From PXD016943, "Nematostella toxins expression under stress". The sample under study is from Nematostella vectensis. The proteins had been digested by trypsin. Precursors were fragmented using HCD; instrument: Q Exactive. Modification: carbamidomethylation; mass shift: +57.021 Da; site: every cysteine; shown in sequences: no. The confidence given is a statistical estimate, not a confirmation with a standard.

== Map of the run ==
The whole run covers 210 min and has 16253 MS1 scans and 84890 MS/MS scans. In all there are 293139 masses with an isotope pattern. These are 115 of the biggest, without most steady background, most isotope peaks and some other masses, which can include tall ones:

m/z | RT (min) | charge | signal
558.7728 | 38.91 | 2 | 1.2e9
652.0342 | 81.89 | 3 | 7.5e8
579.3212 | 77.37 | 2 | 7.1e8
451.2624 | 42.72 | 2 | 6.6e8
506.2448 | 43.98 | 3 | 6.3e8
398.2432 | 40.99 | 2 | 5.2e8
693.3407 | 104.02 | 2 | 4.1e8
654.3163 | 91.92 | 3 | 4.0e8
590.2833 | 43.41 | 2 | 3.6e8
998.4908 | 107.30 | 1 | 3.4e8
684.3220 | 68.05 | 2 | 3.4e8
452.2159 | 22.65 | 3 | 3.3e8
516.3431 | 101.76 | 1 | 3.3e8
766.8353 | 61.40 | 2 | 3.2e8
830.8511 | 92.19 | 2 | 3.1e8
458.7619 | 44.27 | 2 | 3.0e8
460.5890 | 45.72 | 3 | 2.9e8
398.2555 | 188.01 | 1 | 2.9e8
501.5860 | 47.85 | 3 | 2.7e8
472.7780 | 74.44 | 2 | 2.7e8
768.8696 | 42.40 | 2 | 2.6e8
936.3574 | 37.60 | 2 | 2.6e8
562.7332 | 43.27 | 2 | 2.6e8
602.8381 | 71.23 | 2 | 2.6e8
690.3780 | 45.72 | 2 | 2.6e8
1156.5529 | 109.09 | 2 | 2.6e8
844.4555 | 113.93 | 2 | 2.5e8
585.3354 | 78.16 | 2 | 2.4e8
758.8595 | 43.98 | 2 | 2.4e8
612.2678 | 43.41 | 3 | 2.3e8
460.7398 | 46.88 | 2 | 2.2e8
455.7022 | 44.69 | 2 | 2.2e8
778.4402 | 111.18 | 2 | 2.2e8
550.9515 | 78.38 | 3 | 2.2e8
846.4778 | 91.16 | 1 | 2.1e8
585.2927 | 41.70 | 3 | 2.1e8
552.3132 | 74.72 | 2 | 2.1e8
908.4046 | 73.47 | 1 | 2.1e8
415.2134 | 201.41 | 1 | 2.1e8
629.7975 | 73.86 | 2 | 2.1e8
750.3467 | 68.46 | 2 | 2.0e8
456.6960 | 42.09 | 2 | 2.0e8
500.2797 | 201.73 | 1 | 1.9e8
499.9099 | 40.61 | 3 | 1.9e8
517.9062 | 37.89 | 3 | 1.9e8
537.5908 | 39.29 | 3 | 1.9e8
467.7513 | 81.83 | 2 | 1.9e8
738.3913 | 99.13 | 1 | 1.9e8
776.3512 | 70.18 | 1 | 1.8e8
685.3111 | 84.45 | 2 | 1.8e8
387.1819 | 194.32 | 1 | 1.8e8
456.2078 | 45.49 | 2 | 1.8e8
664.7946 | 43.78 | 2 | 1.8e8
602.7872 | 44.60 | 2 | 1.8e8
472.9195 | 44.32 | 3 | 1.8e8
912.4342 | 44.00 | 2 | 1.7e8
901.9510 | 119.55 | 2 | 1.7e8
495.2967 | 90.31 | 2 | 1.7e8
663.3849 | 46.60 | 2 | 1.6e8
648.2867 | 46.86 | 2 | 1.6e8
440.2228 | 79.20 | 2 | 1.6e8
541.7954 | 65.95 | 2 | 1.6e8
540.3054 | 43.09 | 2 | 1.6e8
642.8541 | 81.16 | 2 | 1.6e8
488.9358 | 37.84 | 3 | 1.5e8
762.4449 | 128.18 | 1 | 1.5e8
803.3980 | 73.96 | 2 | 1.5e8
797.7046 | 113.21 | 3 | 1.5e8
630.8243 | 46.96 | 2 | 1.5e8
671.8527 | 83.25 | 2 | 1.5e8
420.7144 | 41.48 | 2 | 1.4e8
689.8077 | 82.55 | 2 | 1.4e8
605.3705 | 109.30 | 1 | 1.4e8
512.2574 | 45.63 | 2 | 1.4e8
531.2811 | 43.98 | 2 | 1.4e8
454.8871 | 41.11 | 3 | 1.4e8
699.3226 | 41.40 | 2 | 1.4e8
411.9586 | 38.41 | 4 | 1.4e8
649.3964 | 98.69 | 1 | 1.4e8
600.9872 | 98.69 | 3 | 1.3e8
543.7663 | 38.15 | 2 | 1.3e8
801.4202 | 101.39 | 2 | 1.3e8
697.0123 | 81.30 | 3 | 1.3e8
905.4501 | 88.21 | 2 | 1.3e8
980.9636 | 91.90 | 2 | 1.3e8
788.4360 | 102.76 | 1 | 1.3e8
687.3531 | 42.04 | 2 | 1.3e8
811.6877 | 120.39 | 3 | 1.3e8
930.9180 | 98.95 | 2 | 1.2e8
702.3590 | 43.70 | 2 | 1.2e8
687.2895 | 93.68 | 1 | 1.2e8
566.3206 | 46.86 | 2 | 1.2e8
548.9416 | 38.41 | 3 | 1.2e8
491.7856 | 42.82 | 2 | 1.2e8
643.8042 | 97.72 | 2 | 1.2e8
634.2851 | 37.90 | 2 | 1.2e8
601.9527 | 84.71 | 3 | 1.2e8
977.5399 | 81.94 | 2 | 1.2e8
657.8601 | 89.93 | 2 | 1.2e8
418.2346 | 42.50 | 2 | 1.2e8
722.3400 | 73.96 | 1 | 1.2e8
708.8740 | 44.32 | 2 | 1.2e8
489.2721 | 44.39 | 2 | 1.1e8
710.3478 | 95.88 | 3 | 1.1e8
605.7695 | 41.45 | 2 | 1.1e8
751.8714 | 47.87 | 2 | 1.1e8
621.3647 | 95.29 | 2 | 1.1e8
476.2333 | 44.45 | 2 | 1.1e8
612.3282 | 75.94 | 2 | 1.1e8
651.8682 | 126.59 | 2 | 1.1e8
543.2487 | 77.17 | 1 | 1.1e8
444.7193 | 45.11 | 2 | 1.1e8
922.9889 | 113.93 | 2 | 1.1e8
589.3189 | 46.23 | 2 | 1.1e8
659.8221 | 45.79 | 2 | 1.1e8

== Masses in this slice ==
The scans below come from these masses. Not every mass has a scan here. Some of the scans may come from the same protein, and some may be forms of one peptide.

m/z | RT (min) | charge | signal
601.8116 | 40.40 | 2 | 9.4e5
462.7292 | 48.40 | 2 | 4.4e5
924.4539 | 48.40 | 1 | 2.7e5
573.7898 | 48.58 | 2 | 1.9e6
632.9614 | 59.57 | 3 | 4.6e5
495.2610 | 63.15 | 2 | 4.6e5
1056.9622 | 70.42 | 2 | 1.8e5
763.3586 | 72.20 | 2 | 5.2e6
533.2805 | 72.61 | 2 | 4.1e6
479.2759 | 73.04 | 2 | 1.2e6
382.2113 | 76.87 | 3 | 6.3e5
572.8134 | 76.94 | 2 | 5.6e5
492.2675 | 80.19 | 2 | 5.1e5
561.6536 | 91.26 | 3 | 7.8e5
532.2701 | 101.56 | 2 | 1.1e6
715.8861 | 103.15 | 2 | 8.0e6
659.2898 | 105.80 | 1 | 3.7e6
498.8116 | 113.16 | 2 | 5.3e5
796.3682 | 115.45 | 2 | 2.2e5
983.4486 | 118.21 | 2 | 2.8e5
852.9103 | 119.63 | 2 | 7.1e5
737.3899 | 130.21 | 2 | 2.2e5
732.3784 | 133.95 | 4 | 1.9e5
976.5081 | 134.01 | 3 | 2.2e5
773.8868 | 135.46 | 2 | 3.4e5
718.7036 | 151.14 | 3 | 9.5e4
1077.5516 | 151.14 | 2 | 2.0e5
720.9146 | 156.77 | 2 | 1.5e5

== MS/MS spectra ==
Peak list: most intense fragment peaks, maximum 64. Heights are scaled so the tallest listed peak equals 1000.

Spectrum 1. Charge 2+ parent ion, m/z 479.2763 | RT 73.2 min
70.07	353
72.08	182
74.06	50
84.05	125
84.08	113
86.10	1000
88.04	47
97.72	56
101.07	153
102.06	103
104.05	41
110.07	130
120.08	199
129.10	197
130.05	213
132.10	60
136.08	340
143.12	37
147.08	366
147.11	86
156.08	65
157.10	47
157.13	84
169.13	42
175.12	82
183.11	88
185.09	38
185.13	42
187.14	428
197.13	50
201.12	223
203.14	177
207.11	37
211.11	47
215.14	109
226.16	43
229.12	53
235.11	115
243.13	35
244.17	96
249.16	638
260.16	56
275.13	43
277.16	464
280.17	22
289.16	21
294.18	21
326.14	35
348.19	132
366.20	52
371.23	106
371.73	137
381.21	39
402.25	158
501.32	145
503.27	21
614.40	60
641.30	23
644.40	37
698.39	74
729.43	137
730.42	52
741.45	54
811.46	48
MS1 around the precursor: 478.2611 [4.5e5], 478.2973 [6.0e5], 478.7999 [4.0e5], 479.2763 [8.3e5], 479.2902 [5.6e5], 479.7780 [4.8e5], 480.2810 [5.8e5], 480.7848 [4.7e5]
Assigned peaks: y1 +R = 175.12, y2 +N = 289.16, y3 +L = 402.25, y4 +V = 501.32, y5 +L = 614.40, y6 +D = 729.43, b2 +EV = 229.12, y7-NH3 = 811.46, b2-H2O = 211.11, b3-H2O = 326.14, a1 = 102.06, a2 = 201.12, V immonium = 72.08, E-H2O immonium = 84.05, L/I immonium = 86.10, D immonium = 88.04
Matches:
1) EVDLVLNR (0.99)

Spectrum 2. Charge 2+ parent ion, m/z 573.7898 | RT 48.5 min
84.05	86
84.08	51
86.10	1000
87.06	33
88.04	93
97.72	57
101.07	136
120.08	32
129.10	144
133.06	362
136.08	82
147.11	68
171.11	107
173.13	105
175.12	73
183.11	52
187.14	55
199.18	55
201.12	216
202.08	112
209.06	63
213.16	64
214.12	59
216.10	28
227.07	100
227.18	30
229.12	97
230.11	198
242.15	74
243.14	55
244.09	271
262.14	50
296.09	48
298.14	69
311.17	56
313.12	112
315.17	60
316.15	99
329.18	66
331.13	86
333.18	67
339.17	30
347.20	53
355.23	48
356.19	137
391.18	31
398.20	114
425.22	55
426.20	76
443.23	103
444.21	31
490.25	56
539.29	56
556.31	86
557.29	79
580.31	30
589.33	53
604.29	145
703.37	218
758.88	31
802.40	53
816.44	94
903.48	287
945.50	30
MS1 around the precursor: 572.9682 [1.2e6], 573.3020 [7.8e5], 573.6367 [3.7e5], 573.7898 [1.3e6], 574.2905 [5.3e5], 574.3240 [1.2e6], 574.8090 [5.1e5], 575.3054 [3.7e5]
Assigned peaks: y1 +K = 147.11, y2 +D = 262.14, y3 +E = 391.18, y4 +V = 490.25, y5 +N = 604.29, y6 +V = 703.37, y7 +L = 816.44, y8 +S = 903.48, b2 +DQ = 244.09, b3 +S = 331.13, b4 +L = 444.21, y1-H2O = 129.10, b2-NH3 = 227.07, b3-H2O = 313.12, b4-H2O = 426.20, a1 = 88.04, a2 = 216.10, SL-CO internal = 173.13, SL-H2O internal = 183.11, SL internal = 201.12, LV internal = 213.16, VN internal = 214.12, VE internal = 229.12, QSL-H2O internal = 311.17, QSL internal = 329.18, E-H2O immonium = 84.05, K-NH3 immonium = 84.08, L/I immonium = 86.10, N immonium = 87.06, Q immonium = 101.07
Matches:
1) DQSLVNVEDK (0.99)

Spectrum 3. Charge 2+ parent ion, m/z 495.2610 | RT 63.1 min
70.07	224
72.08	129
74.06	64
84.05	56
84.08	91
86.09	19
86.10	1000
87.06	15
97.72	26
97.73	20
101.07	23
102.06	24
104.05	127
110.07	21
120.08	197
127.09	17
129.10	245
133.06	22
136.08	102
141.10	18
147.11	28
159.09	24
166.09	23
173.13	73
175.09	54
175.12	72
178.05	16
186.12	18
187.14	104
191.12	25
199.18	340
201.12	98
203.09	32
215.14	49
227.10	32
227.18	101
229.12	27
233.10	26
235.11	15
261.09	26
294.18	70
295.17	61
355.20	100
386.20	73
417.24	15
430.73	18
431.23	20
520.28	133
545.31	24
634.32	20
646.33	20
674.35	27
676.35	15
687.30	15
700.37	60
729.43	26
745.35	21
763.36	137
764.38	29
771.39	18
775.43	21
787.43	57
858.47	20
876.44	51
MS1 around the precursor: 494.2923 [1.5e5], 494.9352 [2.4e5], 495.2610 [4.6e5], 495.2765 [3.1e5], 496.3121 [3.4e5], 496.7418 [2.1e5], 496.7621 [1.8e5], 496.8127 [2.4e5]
Assigned peaks: y1 +R = 175.12, y3 +EL = 417.24, y4 +Q = 545.31, y5 +E = 674.35, y6 +L = 787.43, y7 +A = 858.47, b2 +MA = 203.09, a2 = 175.09, E-H2O immonium = 84.05, L/I immonium = 86.10, Q immonium = 101.07, E immonium = 102.06, M immonium = 104.05
Matches:
1) MALEQELR (0.99)

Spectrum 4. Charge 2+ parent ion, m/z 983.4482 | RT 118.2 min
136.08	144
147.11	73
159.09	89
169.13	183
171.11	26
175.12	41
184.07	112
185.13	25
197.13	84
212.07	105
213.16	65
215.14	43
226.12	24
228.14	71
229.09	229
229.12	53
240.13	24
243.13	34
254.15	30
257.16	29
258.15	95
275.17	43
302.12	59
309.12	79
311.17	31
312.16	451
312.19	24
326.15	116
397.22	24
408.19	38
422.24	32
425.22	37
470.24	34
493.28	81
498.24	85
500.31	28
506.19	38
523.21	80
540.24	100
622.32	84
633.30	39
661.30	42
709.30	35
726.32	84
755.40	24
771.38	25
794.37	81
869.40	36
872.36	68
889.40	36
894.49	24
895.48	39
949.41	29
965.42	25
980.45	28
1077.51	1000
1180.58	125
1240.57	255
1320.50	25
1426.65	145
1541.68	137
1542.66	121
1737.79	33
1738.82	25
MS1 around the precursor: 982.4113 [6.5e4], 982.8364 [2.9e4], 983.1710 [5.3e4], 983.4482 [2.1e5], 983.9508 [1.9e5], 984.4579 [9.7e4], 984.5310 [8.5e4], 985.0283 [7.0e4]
Assigned peaks: y1 +K = 147.11, y2 +Q = 275.17, y3 +F = 422.24, y4 +A = 493.28, y5 +E = 622.32, y7 +GD = 794.37, y8 +W = 980.45, y9 +P = 1077.51, y10 +Y = 1240.57, y11 +W = 1426.65, y12 +D = 1541.68, y14 +PV = 1737.79, y14++ = 869.40, b2 +NN = 229.09, b3 +P = 326.15, b4 +V = 425.22, b5 +D = 540.24, b6 +W = 726.32, y2-H2O = 257.16, y2-NH3 = 258.15, b2-NH3 = 212.07, b3-NH3 = 309.12, b4-NH3 = 408.19, b5-NH3 = 523.21, b6-NH3 = 709.30, b7-NH3 = 872.36, a4 = 397.22, PV-CO internal = 169.13, PV internal = 197.13, DW internal = 302.12, NPV internal = 311.17, PVD internal = 312.16, PVDW internal = 498.24, PVDWY internal = 661.30, Y immonium = 136.08, W immonium = 159.09
Matches:
1) NNPVDWYPWGDEAFQK (0.99)

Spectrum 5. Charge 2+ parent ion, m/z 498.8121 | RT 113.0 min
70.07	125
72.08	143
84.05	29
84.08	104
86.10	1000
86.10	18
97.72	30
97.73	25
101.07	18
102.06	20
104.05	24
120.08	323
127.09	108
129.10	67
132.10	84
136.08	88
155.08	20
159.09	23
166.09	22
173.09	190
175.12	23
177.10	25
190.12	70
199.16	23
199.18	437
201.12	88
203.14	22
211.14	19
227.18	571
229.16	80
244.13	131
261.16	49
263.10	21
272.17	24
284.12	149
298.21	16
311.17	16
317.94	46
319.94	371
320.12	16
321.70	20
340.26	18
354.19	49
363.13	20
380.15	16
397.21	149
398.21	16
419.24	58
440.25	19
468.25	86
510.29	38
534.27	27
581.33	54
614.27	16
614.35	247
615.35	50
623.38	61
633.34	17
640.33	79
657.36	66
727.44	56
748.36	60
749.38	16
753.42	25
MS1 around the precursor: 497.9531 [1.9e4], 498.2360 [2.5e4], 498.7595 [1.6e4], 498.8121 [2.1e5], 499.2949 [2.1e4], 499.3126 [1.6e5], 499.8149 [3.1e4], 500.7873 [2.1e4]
Assigned peaks: none made
Matches: unidentified

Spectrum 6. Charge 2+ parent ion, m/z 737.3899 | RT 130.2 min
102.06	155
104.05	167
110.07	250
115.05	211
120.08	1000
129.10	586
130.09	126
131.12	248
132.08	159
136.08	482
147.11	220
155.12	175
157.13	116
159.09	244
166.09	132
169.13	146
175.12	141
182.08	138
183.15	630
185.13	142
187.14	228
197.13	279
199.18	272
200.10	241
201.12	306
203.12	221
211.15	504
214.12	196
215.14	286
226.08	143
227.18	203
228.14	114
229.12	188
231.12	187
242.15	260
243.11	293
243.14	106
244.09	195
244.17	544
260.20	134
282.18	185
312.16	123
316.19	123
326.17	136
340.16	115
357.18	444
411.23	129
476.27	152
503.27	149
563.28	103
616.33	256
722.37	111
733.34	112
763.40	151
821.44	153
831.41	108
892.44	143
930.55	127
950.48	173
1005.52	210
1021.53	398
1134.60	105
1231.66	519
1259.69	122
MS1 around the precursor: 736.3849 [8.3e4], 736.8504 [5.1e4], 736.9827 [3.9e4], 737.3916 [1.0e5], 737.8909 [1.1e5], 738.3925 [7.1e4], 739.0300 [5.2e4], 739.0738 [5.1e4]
Assigned peaks: y1 +K = 147.11, y2 +L = 260.20, y6 = 722.37, y7 +V = 821.44, y7++ = 411.23, y8 +E = 950.48, y9 +A = 1021.53, y10 +L = 1134.60, y11 +P = 1231.66, y11++ = 616.33, b1 +[+43.0058]-A = 115.05, b2 +Q = 243.11, b3 +P = 340.16, y1-H2O = 129.10, y1-NH3 = 130.09, b2-NH3 = 226.08, PLA internal = 282.18, E immonium = 102.06, F immonium = 120.08
Matches:
1) [+43.0058]-AQPLAEVDEFALK (0.75)

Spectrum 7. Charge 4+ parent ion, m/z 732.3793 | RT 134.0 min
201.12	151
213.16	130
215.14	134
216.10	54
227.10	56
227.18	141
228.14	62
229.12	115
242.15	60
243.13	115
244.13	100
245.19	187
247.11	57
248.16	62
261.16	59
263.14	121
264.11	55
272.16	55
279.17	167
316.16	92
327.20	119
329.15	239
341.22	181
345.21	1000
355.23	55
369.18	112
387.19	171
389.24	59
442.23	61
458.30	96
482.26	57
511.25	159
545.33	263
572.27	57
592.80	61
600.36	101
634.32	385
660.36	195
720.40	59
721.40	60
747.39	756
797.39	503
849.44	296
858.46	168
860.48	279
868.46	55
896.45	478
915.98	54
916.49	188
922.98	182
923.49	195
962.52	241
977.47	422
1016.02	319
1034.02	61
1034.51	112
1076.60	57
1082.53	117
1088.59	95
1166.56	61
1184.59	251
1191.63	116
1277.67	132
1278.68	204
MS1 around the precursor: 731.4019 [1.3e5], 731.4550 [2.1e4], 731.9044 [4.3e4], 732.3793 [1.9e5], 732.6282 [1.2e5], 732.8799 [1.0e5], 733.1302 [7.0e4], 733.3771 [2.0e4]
Assigned peaks: y2 +TK = 248.16, y3 +P = 345.21, y4 +L = 458.30, y5 +S = 545.33, y6 +D = 660.36, y7 +S = 747.39, y8 +L = 860.48, y10 +DL = 1088.59, y15++ = 858.46, y16++ +E = 922.98, y17++ +W = 1016.02, b5++ = 244.13, b6 +F = 634.32, b7 +Y = 797.39, b8 +V = 896.45, b9 +W = 1082.53, b16++ = 977.47, b17++ +L = 1034.02, y3-H2O = 327.20, y13-NH3++ = 721.40, a8 = 868.46, LS internal = 201.12, EL-CO internal = 215.14, LL internal = 227.18, DL internal = 229.12, EL internal = 243.13, YV internal = 263.14
Matches:
1) KTEGAFYVWEEQELKDLLSDSLPTK (0.99)

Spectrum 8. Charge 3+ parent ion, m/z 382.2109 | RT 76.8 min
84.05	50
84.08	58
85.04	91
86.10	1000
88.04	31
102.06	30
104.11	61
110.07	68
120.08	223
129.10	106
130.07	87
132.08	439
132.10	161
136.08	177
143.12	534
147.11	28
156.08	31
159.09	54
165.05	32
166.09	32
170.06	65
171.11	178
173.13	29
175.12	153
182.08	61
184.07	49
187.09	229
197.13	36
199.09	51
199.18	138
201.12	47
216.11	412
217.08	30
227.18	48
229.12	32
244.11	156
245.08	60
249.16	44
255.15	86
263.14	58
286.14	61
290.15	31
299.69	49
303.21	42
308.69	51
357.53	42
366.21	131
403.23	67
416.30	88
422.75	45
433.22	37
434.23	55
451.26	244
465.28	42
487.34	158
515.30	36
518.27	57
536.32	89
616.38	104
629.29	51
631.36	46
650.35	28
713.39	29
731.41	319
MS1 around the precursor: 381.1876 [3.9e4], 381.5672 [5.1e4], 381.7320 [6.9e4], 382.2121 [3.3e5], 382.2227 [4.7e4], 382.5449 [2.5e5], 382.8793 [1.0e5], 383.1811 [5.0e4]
Assigned peaks: y1 +R = 175.12, y2 +K = 303.21, y3 +L = 416.30, y4 +A = 487.34, y5 +E = 616.38, y5++ = 308.69, y6 +D = 731.41, y6++ = 366.21, y7++ +L = 422.75, y8++ +G = 451.26, b2 +GW = 244.11, y5-H2O++ = 299.69, y6-H2O = 713.39, a2 = 216.11, GL-CO internal = 143.12, GL internal = 171.11, LD-CO internal = 201.12, DE-CO internal = 217.08, LD internal = 229.12, DE internal = 245.08, GLD internal = 286.14, E-H2O immonium = 84.05, K-NH3 immonium = 84.08, L/I immonium = 86.10, D immonium = 88.04, E immonium = 102.06, W immonium = 159.09
Matches:
1) GWGLDEALKR (0.99)

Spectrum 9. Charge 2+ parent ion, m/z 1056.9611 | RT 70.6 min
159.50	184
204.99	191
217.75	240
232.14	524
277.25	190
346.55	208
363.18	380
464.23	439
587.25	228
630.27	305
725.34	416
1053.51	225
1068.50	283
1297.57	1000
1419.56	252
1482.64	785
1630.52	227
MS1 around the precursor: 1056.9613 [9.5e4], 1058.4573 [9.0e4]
Assigned peaks: y2 +GR = 232.14, y3 +M = 363.18, y4 +T = 464.23, y7 +GGF = 725.34, y10 +TNQ = 1068.50, y13 +GGD = 1297.57, y15 +GQ = 1482.64, b7 = 630.27
Matches:
1) LDDTGGAGQGGDTNQGGFTMGR at M+1 (0.90)

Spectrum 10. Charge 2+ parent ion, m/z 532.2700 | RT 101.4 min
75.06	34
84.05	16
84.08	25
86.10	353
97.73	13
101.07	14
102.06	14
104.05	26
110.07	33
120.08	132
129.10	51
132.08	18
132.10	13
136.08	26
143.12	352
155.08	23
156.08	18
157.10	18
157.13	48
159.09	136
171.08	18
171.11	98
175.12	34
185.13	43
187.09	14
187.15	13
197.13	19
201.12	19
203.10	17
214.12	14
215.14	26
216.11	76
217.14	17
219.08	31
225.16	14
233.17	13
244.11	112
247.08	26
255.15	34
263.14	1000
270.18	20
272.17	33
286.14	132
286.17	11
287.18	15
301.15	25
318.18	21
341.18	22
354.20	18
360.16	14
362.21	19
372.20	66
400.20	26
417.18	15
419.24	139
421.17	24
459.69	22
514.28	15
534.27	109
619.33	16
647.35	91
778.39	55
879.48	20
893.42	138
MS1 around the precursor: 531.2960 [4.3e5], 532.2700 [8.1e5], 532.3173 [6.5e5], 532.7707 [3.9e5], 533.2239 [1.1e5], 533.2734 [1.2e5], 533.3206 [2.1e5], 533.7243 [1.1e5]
Assigned peaks: y1 +R = 175.12, y2 +P = 272.17, y3 +F = 419.24, y4 +D = 534.27, y5 +I = 647.35, y6 +M = 778.39, y7 +D = 893.42, b2 +GI = 171.11, b3 +D = 286.14, b4 +M = 417.18, y2-NH3 = 255.15, a2 = 143.12, DM-CO internal = 219.08, DM internal = 247.08, IDM internal = 360.16, L/I immonium = 86.10, M immonium = 104.05, F immonium = 120.08
Matches:
1) GIDMIDFPR (0.99)

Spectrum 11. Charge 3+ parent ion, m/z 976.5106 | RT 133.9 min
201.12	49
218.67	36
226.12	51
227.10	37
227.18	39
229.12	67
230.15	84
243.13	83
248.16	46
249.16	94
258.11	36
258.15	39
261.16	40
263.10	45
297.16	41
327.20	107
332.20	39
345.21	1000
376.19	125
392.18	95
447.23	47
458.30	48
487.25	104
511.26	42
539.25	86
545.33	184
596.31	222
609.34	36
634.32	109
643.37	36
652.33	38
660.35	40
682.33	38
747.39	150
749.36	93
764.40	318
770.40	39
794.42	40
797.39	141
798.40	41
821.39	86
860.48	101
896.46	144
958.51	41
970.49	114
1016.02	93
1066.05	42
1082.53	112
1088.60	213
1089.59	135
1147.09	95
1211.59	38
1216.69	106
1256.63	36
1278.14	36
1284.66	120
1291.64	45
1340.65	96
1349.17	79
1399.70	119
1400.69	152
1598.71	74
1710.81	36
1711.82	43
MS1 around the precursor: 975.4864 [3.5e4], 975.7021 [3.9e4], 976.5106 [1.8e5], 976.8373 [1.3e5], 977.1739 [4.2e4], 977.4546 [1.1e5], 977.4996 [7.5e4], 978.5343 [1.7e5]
Assigned peaks: y2 +TK = 248.16, y3 +P = 345.21, y4 +L = 458.30, y5 +S = 545.33, y6 +D = 660.35, y7 +S = 747.39, y8 +L = 860.48, y10 +DL = 1088.60, y11 +K = 1216.69, y17++ = 1016.02, y19++ +YV = 1147.09, y22++ +GAF = 1284.66, y23++ +E = 1349.17, y24++ +T = 1399.70, b2 +KT = 230.15, b5 +EGA = 487.25, b6 +F = 634.32, b7 +Y = 797.39, b8 +V = 896.46, b9 +W = 1082.53, b10 +E = 1211.59, b14 = 1710.81, b22++ = 1291.64, y3-H2O = 327.20, y23-NH3++ = 1340.65, parent-NH3+++ = 970.49, LS internal = 201.12, LL internal = 227.18, DL internal = 229.12, EL internal = 243.13, EQ internal = 258.11, b14 M+1 = 1711.82
Matches:
1) KTEGAFYVWEEQELKDLLSDSLPTK at M+1 (0.90)

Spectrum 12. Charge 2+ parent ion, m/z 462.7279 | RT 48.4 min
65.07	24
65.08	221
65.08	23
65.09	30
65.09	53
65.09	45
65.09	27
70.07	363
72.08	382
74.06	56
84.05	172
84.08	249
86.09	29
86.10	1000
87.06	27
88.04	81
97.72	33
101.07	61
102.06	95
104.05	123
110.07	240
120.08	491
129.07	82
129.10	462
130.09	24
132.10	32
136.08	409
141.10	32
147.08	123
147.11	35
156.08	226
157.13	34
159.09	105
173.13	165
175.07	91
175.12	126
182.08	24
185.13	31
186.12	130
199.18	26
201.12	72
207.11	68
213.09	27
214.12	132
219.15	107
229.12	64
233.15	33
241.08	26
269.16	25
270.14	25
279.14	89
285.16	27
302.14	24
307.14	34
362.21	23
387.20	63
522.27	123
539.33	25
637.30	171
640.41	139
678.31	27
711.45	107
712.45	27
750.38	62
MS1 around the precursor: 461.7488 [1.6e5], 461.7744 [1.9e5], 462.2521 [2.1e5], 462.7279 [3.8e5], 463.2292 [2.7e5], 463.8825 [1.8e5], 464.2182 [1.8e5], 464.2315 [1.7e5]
Assigned peaks: y1 +R = 175.12, y4 +FAE = 522.27, y5 +D = 637.30, y6 +L = 750.38, b2 +SS = 175.07, b3-H2O = 270.14, a2 = 147.08, E-H2O immonium = 84.05, L/I immonium = 86.10, D immonium = 88.04, E immonium = 102.06, F immonium = 120.08
Matches:
1) SSLDFAER (0.95)

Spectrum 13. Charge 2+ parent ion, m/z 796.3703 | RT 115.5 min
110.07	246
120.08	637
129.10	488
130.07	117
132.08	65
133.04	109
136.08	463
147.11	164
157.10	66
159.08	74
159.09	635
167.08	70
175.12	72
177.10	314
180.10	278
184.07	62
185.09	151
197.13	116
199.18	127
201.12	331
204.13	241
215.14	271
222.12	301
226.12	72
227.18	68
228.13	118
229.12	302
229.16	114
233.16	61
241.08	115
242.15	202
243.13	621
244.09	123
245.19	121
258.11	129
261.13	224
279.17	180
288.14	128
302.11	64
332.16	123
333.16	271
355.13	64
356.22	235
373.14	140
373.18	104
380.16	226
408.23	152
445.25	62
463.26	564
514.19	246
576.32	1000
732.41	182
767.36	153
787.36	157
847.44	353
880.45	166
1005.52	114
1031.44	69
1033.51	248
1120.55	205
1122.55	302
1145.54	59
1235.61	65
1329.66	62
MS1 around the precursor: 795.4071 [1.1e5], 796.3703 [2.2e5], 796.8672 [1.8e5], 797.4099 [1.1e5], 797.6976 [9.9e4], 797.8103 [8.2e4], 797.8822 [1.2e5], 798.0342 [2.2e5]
Assigned peaks: y1 +K = 147.11, y2 +G = 204.13, y4 +GF = 408.23, y6 +PA = 576.32, y8 +GV = 732.41, y9 +D = 847.44, y10 +W = 1033.51, b2 +QE = 258.11, b3 +D = 373.14, y1-H2O = 129.10, b2-NH3 = 241.08, b3-H2O = 355.13, parent-H2O++ = 787.36, PAG internal = 226.12, AGFG internal = 333.16, F immonium = 120.08, W immonium = 159.09
Matches:
1) QEDWWDGVPAGFGK (0.99)

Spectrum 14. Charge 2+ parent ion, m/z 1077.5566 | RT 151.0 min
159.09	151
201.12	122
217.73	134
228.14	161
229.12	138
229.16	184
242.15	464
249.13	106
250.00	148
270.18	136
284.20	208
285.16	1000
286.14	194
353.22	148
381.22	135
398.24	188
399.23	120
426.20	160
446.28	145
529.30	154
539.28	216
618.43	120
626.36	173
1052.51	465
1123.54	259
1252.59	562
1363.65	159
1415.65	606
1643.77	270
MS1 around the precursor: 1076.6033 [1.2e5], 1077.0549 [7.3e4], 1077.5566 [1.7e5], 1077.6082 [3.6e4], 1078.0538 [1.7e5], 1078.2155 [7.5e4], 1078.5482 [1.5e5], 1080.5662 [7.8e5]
Assigned peaks: y3 +WLK = 446.28, y8 = 1052.51, y9 +A = 1123.54, y10 +E = 1252.59, y11 +Y = 1415.65, y13 +DL = 1643.77, b2 +IN = 228.14, b3 +G = 285.16, b4 +L = 398.24, b6 +LD = 626.36, b4-NH3 = 381.22, LD-CO internal = 201.12, LD internal = 229.12, GLL internal = 284.20, GLLD internal = 399.23, W immonium = 159.09
Matches:
1) INGLLDLYEASFDEQWLK (0.90)

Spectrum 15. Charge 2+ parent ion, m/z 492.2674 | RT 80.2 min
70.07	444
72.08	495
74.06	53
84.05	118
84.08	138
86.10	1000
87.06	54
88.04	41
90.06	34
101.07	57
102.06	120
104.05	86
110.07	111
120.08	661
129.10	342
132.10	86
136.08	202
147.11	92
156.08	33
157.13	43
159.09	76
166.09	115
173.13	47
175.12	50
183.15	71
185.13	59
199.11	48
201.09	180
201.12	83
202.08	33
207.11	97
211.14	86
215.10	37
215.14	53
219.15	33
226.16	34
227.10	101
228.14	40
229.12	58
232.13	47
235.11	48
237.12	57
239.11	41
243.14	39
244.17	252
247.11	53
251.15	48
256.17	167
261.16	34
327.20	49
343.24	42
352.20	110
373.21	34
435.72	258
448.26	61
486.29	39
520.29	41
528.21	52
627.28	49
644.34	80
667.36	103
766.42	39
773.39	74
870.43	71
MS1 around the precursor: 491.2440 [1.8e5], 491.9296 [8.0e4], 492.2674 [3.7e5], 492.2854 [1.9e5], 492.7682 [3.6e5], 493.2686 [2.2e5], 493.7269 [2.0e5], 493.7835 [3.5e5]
Assigned peaks: y1 +K = 147.11, y2 +P = 244.17, y3 +V = 343.24, y5 +WD = 644.34, y6 +E = 773.39, y7 +P = 870.43, y7++ = 435.72, b2 +LP = 211.14, y1-H2O = 129.10, y2-H2O = 226.16, a2 = 183.15, PE-CO internal = 199.11, DV internal = 215.10, PE internal = 227.10, PEWD internal = 528.21, PEWDV internal = 627.28, P immonium = 70.07, V immonium = 72.08, E-H2O immonium = 84.05, K-NH3 immonium = 84.08, L/I immonium = 86.10, D immonium = 88.04, E immonium = 102.06, W immonium = 159.09
Matches:
1) LPEWDVPK (0.99)

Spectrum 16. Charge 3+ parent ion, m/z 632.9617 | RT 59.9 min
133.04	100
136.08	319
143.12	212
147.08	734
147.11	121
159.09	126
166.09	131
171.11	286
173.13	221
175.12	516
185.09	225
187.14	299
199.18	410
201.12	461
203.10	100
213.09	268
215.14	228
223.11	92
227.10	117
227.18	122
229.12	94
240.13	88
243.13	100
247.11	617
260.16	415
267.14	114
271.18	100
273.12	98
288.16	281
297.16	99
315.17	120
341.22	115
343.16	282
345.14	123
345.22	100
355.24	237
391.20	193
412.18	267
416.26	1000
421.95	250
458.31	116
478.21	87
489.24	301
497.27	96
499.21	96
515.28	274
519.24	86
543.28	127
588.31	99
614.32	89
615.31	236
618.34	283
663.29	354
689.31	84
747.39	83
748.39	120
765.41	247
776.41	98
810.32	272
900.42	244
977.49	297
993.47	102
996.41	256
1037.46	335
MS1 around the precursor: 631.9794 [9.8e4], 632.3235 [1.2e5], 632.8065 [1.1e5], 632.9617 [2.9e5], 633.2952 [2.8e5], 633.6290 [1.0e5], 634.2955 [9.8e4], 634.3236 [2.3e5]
Assigned peaks: y1 +R = 175.12, y3 +VA = 345.22, y4 +I = 458.31, y5 +C = 618.34, y6 +F = 765.41, y8 +PD = 977.49, y8++ = 489.24, y6-NH3 = 748.39, C(cam) immonium = 133.04
Matches:
1) ACKETQSDPDFCIVAR (0.90)

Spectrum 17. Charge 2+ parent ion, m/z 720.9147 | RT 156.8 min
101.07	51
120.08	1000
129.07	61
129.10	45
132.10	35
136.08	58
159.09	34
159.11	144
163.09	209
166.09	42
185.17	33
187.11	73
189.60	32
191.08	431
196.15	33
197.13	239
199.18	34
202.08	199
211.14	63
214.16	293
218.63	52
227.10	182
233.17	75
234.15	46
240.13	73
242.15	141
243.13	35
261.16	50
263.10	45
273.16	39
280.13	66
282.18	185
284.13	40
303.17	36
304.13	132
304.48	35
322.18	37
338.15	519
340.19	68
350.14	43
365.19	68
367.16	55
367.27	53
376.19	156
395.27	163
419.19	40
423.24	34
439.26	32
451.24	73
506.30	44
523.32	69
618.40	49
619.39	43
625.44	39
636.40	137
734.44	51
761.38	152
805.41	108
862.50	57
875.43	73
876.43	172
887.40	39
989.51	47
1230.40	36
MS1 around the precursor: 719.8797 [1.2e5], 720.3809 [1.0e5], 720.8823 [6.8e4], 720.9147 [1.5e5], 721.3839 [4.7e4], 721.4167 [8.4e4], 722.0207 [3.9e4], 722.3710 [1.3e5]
Assigned peaks: y1 +F = 166.09, y2 +N = 280.13, y3 +S = 367.16, y7 = 805.41, y9 +AL = 989.51, b2 +QI = 242.15, b5 +PLA = 523.32, b6 +L = 636.40, b8 +PE = 862.50, y2-NH3 = 263.10, y3-NH3 = 350.14, b3-NH3 = 322.18, b5-NH3 = 506.30, b6-H2O = 618.40, b6-NH3 = 619.39, a1 = 101.07, a2 = 214.16, PLA internal = 282.18, LPE internal = 340.19, IPLA internal = 395.27, F immonium = 120.08
Matches:
1) QIPLALPELVSNF (0.99)

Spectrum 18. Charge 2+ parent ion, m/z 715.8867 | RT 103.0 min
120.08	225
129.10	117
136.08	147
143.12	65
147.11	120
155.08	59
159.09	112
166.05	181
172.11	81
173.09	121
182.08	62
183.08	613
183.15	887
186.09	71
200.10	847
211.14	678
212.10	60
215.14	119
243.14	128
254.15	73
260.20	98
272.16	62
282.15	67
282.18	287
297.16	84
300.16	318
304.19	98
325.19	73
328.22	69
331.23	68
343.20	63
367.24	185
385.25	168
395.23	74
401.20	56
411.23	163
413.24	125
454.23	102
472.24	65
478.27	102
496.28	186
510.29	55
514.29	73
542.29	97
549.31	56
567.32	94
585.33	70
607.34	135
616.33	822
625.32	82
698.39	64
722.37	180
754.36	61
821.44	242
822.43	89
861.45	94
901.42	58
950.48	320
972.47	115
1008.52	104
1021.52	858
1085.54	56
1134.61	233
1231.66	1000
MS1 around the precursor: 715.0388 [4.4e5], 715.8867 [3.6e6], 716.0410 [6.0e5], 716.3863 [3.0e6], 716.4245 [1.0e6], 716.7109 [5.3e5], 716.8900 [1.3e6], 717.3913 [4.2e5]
Assigned peaks: y1 +K = 147.11, y2 +L = 260.20, y3 +A = 331.23, y5 +EF = 607.34, y6 +D = 722.37, y7 +V = 821.44, y7++ = 411.23, y8 +E = 950.48, y9 +A = 1021.52, y10 +L = 1134.61, y11 +P = 1231.66, y11++ = 616.33, b2 +AQ = 200.10, b3 +P = 297.16, y1-H2O = 129.10, b2-NH3 = 183.08, a2 = 172.11, PL-CO internal = 183.15, PL internal = 211.14, AEV-H2O internal = 282.15, PLA internal = 282.18, AEV internal = 300.16, LAEV internal = 413.24, PLAEV internal = 510.29, PLAEVD internal = 625.32, F immonium = 120.08
Matches:
1) AQPLAEVDEFALK (0.99)

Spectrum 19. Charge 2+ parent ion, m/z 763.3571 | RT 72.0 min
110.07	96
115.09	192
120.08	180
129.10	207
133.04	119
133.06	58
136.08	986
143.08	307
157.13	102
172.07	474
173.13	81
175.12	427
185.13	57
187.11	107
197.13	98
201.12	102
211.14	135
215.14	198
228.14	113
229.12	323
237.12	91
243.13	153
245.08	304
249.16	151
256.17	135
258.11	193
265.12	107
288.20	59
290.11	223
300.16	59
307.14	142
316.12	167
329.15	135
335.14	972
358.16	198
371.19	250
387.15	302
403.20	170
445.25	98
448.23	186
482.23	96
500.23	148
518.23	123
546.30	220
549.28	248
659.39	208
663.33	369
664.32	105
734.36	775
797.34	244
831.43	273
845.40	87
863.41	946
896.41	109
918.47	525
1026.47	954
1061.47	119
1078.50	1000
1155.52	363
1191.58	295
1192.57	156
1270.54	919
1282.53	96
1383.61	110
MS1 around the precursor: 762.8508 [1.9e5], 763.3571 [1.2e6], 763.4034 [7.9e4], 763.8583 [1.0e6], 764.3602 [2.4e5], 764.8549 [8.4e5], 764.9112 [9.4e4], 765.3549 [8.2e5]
Assigned peaks: y1 +R = 175.12, y2 +I = 288.20, y3 +C = 448.23, y4 +T = 549.28, y5 +N = 663.33, y6 +A = 734.36, y7 +E = 863.41, y8 +Y = 1026.47, y9 +E = 1155.52, y10 +D = 1270.54, b2 +AA = 143.08, b3 +I = 256.17, b4 +D = 371.19, y7-H2O = 845.40, b5-H2O = 482.23, a2 = 115.09, AI-CO internal = 157.13, AI internal = 185.13, ID-CO internal = 201.12, ID internal = 229.12, DE internal = 245.08, AID internal = 300.16, IDE internal = 358.16, C(cam) immonium = 133.04, Y immonium = 136.08
Matches:
1) AAIDEYEANTCIR (0.99)

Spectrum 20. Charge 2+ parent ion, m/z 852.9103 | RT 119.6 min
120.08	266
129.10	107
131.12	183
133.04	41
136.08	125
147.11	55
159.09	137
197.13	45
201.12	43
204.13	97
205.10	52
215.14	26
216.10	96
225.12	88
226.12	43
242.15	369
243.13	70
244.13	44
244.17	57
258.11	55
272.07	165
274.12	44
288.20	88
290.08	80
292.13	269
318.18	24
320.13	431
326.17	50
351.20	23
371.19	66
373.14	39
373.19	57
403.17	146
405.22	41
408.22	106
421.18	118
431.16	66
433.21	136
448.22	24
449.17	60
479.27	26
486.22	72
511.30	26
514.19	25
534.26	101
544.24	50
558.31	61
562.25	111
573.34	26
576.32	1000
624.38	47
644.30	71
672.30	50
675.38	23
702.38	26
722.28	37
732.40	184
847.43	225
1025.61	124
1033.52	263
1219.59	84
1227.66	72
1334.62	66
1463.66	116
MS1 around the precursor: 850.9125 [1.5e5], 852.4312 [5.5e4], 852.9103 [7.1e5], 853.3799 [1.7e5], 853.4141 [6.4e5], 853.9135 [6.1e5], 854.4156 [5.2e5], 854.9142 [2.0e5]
Compared with scan 13, this peptide measures about 113.08 Da heavier. Recurring here: that scan's y1, y2, y4, y6, y8, y9 and y10. Moved by the same mass: scan 13's b2 to 371.19 (b3 here), b3 to 486.22 (b4 here).
Assigned peaks: y1 +K = 147.11, y2 +G = 204.13, y3 +F = 351.20, y4 +G = 408.22, y5 +A = 479.27, y6 +P = 576.32, y7 +V = 675.38, y8 +G = 732.40, y9 +D = 847.43, y10 +W = 1033.52, y11 +W = 1219.59, y12 +D = 1334.62, y13 +E = 1463.66, b2 +LQ = 242.15, b3 +E = 371.19, b4 +D = 486.22, b5 +W = 672.30, y1-H2O = 129.10, b2-NH3 = 225.12, a5 = 644.30, VP internal = 197.13, GF internal = 205.10, PAG internal = 226.12, QE internal = 258.11, QED internal = 373.14, PAGF internal = 373.19, EDW internal = 431.16, F immonium = 120.08, W immonium = 159.09
Matches:
1) LQEDWWDGVPAGFGK (0.99)

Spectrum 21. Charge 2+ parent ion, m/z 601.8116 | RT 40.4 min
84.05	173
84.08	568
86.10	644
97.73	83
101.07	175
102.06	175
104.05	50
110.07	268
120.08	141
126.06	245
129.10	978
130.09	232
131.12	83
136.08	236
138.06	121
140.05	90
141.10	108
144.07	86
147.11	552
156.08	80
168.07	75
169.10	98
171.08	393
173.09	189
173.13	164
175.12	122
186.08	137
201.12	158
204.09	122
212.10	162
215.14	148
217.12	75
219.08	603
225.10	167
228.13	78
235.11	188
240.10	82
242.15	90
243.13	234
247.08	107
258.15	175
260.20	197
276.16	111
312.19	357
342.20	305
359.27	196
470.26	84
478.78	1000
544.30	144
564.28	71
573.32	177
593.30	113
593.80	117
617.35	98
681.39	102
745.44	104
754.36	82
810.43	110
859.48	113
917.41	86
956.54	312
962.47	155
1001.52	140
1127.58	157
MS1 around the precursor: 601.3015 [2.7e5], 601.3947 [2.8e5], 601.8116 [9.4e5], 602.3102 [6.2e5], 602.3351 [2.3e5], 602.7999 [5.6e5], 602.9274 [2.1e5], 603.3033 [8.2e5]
Assigned peaks: y1 +K = 147.11, y2 +E = 276.16, y5 +EVI = 617.35, y6 +K = 745.44, y8 +PN = 956.54, y8++ = 478.78, y9++ +M = 544.30, b2 +DM = 247.08, y1-H2O = 129.10, y1-NH3 = 130.09, y2-H2O = 258.15, y8-NH3++ = 470.26, a2 = 219.08, parent-NH3++ = 593.30, EVI internal = 342.20, E-H2O immonium = 84.05, K-NH3 immonium = 84.08, L/I immonium = 86.10, E immonium = 102.06, M immonium = 104.05, parent-NH3++ M+1 = 593.80
Matches:
1) DMPNKEVIEK (0.98)

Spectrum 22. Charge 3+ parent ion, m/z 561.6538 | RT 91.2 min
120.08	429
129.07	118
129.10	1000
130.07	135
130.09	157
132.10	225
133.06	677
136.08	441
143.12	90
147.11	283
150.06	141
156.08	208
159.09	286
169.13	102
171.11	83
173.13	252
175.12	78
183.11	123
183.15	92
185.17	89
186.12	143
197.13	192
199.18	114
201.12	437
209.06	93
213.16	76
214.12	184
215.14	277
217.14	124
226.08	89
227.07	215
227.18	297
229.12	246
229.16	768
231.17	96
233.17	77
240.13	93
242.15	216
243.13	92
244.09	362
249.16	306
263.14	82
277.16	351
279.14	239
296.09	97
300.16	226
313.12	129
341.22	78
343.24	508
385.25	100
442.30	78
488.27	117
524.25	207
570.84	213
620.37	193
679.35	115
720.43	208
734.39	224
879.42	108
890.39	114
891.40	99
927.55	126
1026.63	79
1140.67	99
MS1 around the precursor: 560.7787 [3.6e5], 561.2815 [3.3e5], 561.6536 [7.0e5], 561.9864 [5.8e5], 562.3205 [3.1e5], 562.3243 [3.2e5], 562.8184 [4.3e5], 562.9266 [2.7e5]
Against scan 2, this peptide measures about 536.37 Da heavier. The peaks in common include that scan's b2 and y1. Moved by the same mass: scan 2's y3 to 927.55 (y8 here), y4 to 1026.63 (y9 here), y5 to 1140.67 (y10 here).
Assigned peaks: y1 +K = 147.11, y3 +PV = 343.24, y4 +V = 442.30, y8 = 927.55, y9 +V = 1026.63, y10 +N = 1140.67, y10++ = 570.84, y11++ +V = 620.37, y13++ +SL = 720.43, b2 +DQ = 244.09, y1-H2O = 129.10, y1-NH3 = 130.09, y2-NH3 = 229.16, b2-H2O = 226.08, b2-NH3 = 227.07, b3-H2O = 313.12
Matches:
1) DQSLVNVEDKIVPVK (0.99)

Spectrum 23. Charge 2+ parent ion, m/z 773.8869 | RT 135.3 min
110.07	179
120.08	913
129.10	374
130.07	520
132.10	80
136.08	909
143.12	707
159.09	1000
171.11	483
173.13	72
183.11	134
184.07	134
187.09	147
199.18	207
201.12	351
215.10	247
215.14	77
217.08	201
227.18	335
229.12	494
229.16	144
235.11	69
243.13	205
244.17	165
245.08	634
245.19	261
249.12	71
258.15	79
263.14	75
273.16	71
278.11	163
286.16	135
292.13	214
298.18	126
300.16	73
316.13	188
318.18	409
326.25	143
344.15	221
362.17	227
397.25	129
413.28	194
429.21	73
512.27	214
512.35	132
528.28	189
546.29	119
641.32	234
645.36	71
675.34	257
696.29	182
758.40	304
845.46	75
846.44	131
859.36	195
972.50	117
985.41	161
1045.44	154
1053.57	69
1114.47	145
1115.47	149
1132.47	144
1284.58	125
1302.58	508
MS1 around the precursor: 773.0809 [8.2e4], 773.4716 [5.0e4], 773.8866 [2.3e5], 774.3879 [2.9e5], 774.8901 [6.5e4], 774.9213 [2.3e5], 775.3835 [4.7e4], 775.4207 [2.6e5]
Assigned peaks: y1 +L = 132.10, y2 +I = 245.19, b7 = 696.29, b8 +Y = 859.36, b9 +W = 1045.44, b10 +S = 1132.47, b12 +LG = 1302.58, y2-H2O = 227.18, b10-H2O = 1114.47, b12-H2O = 1284.58, SLG internal = 258.15, H immonium = 110.07, Y immonium = 136.08, W immonium = 159.09, b10-H2O M+1 = 1115.47
Matches:
1) GHDLSADYWSLGIL (0.90)

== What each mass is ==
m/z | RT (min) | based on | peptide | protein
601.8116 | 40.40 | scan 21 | DMPNKEVIEK | Spermatogenesis-associated protein 20-like TRX domain-containing protein (A7SLB5)
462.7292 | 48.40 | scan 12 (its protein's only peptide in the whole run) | SSLDFAER | Uncharacterized protein (A7S5F1) (rests on one peptide)
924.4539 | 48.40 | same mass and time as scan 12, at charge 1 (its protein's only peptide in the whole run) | SSLDFAER | Uncharacterized protein (A7S5F1) (rests on one peptide)
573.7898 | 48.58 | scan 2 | DQSLVNVEDK | phosphoenolpyruvate mutase (A7SG07)
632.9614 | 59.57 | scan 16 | ACKETQSDPDFCIVAR | phosphoenolpyruvate mutase (A7SG07)
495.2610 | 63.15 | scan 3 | MALEQELR | cGMP-dependent protein kinase (A7SCZ7)
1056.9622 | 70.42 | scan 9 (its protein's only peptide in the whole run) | LDDTGGAGQGGDTNQGGFTMGR at M+1 | Uncharacterized protein (A7S3J4) (rests on one peptide)
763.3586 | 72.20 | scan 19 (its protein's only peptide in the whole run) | AAIDEYEANTCIR | Metalloendopeptidase (A7SNJ4) (rests on one peptide)
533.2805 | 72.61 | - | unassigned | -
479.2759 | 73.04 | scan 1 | EVDLVLNR | Dimethylglycine dehydrogenase, mitochondrial (A7S7H8)
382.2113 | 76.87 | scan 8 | GWGLDEALKR | phosphoenolpyruvate mutase (A7SG07)
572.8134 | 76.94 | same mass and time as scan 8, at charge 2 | GWGLDEALKR | phosphoenolpyruvate mutase (A7SG07)
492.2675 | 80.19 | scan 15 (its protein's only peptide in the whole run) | LPEWDVPK | Uncharacterized protein (A7S3J4) (rests on one peptide)
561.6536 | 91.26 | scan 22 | DQSLVNVEDKIVPVK | phosphoenolpyruvate mutase (A7SG07)
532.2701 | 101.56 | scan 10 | GIDMIDFPR | cGMP-dependent protein kinase (A7SCZ7)
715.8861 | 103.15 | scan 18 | AQPLAEVDEFALK | phosphoenolpyruvate mutase (A7SG07)
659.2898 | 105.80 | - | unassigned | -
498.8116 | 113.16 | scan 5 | unassigned | -
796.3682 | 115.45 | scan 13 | QEDWWDGVPAGFGK | Dimethylglycine dehydrogenase, mitochondrial (A7S7H8)
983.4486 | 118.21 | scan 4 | NNPVDWYPWGDEAFQK | Spermatogenesis-associated protein 20-like TRX domain-containing protein (A7SLB5)
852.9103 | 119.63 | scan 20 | LQEDWWDGVPAGFGK | Dimethylglycine dehydrogenase, mitochondrial (A7S7H8)
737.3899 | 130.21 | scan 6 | [+43.0058]-AQPLAEVDEFALK (uncertain) | phosphoenolpyruvate mutase (A7SG07), if the peptide is right
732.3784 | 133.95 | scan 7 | KTEGAFYVWEEQELKDLLSDSLPTK | Spermatogenesis-associated protein 20-like TRX domain-containing protein (A7SLB5)
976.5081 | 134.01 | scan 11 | KTEGAFYVWEEQELKDLLSDSLPTK at M+1 | Spermatogenesis-associated protein 20-like TRX domain-containing protein (A7SLB5)
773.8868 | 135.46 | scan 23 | GHDLSADYWSLGIL | cGMP-dependent protein kinase (A7SCZ7)
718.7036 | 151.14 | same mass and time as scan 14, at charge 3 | INGLLDLYEASFDEQWLK | Spermatogenesis-associated protein 20-like TRX domain-containing protein (A7SLB5)
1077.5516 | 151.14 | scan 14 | INGLLDLYEASFDEQWLK | Spermatogenesis-associated protein 20-like TRX domain-containing protein (A7SLB5)
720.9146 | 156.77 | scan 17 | QIPLALPELVSNF | Spermatogenesis-associated protein 20-like TRX domain-containing protein (A7SLB5)

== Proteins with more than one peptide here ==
- Scans 1, 13 and 20: 3 peptides of Dimethylglycine dehydrogenase, mitochondrial (NEMVEDRAFT_v1g243380, A7S7H8). These scans cover residues 323-337 and 523-530 of its 873 residues.
- Scans 2, 8, 16, 18 and 22: 5 peptides of phosphoenolpyruvate mutase (NEMVEDRAFT_v1g189422, A7SG07). These scans cover residues 116-128, 131-146, 153-162 and 246-260 of its 282 residues. Scan 6 may belong here too.
- Scans 3, 10 and 23: 3 peptides of cGMP-dependent protein kinase (NEMVEDRAFT_v1g244400, A7SCZ7). These scans cover residues 1-8, 525-538 and 564-572 of its 661 residues.
- Scans 4, 7, 11, 14, 17 and 21: 5 peptides of Spermatogenesis-associated protein 20-like TRX domain-containing protein (NEMVEDRAFT_v1g171824, A7SLB5). These scans cover residues 28-43, 186-195, 345-369, 532-549 and 632-644 of its 735 residues.
- Scans 9 and 15: 2 peptides of Uncharacterized protein (NEMVEDRAFT_v1g242619, A7S3J4). These scans cover residues 1134-1163 of its 1212 residues.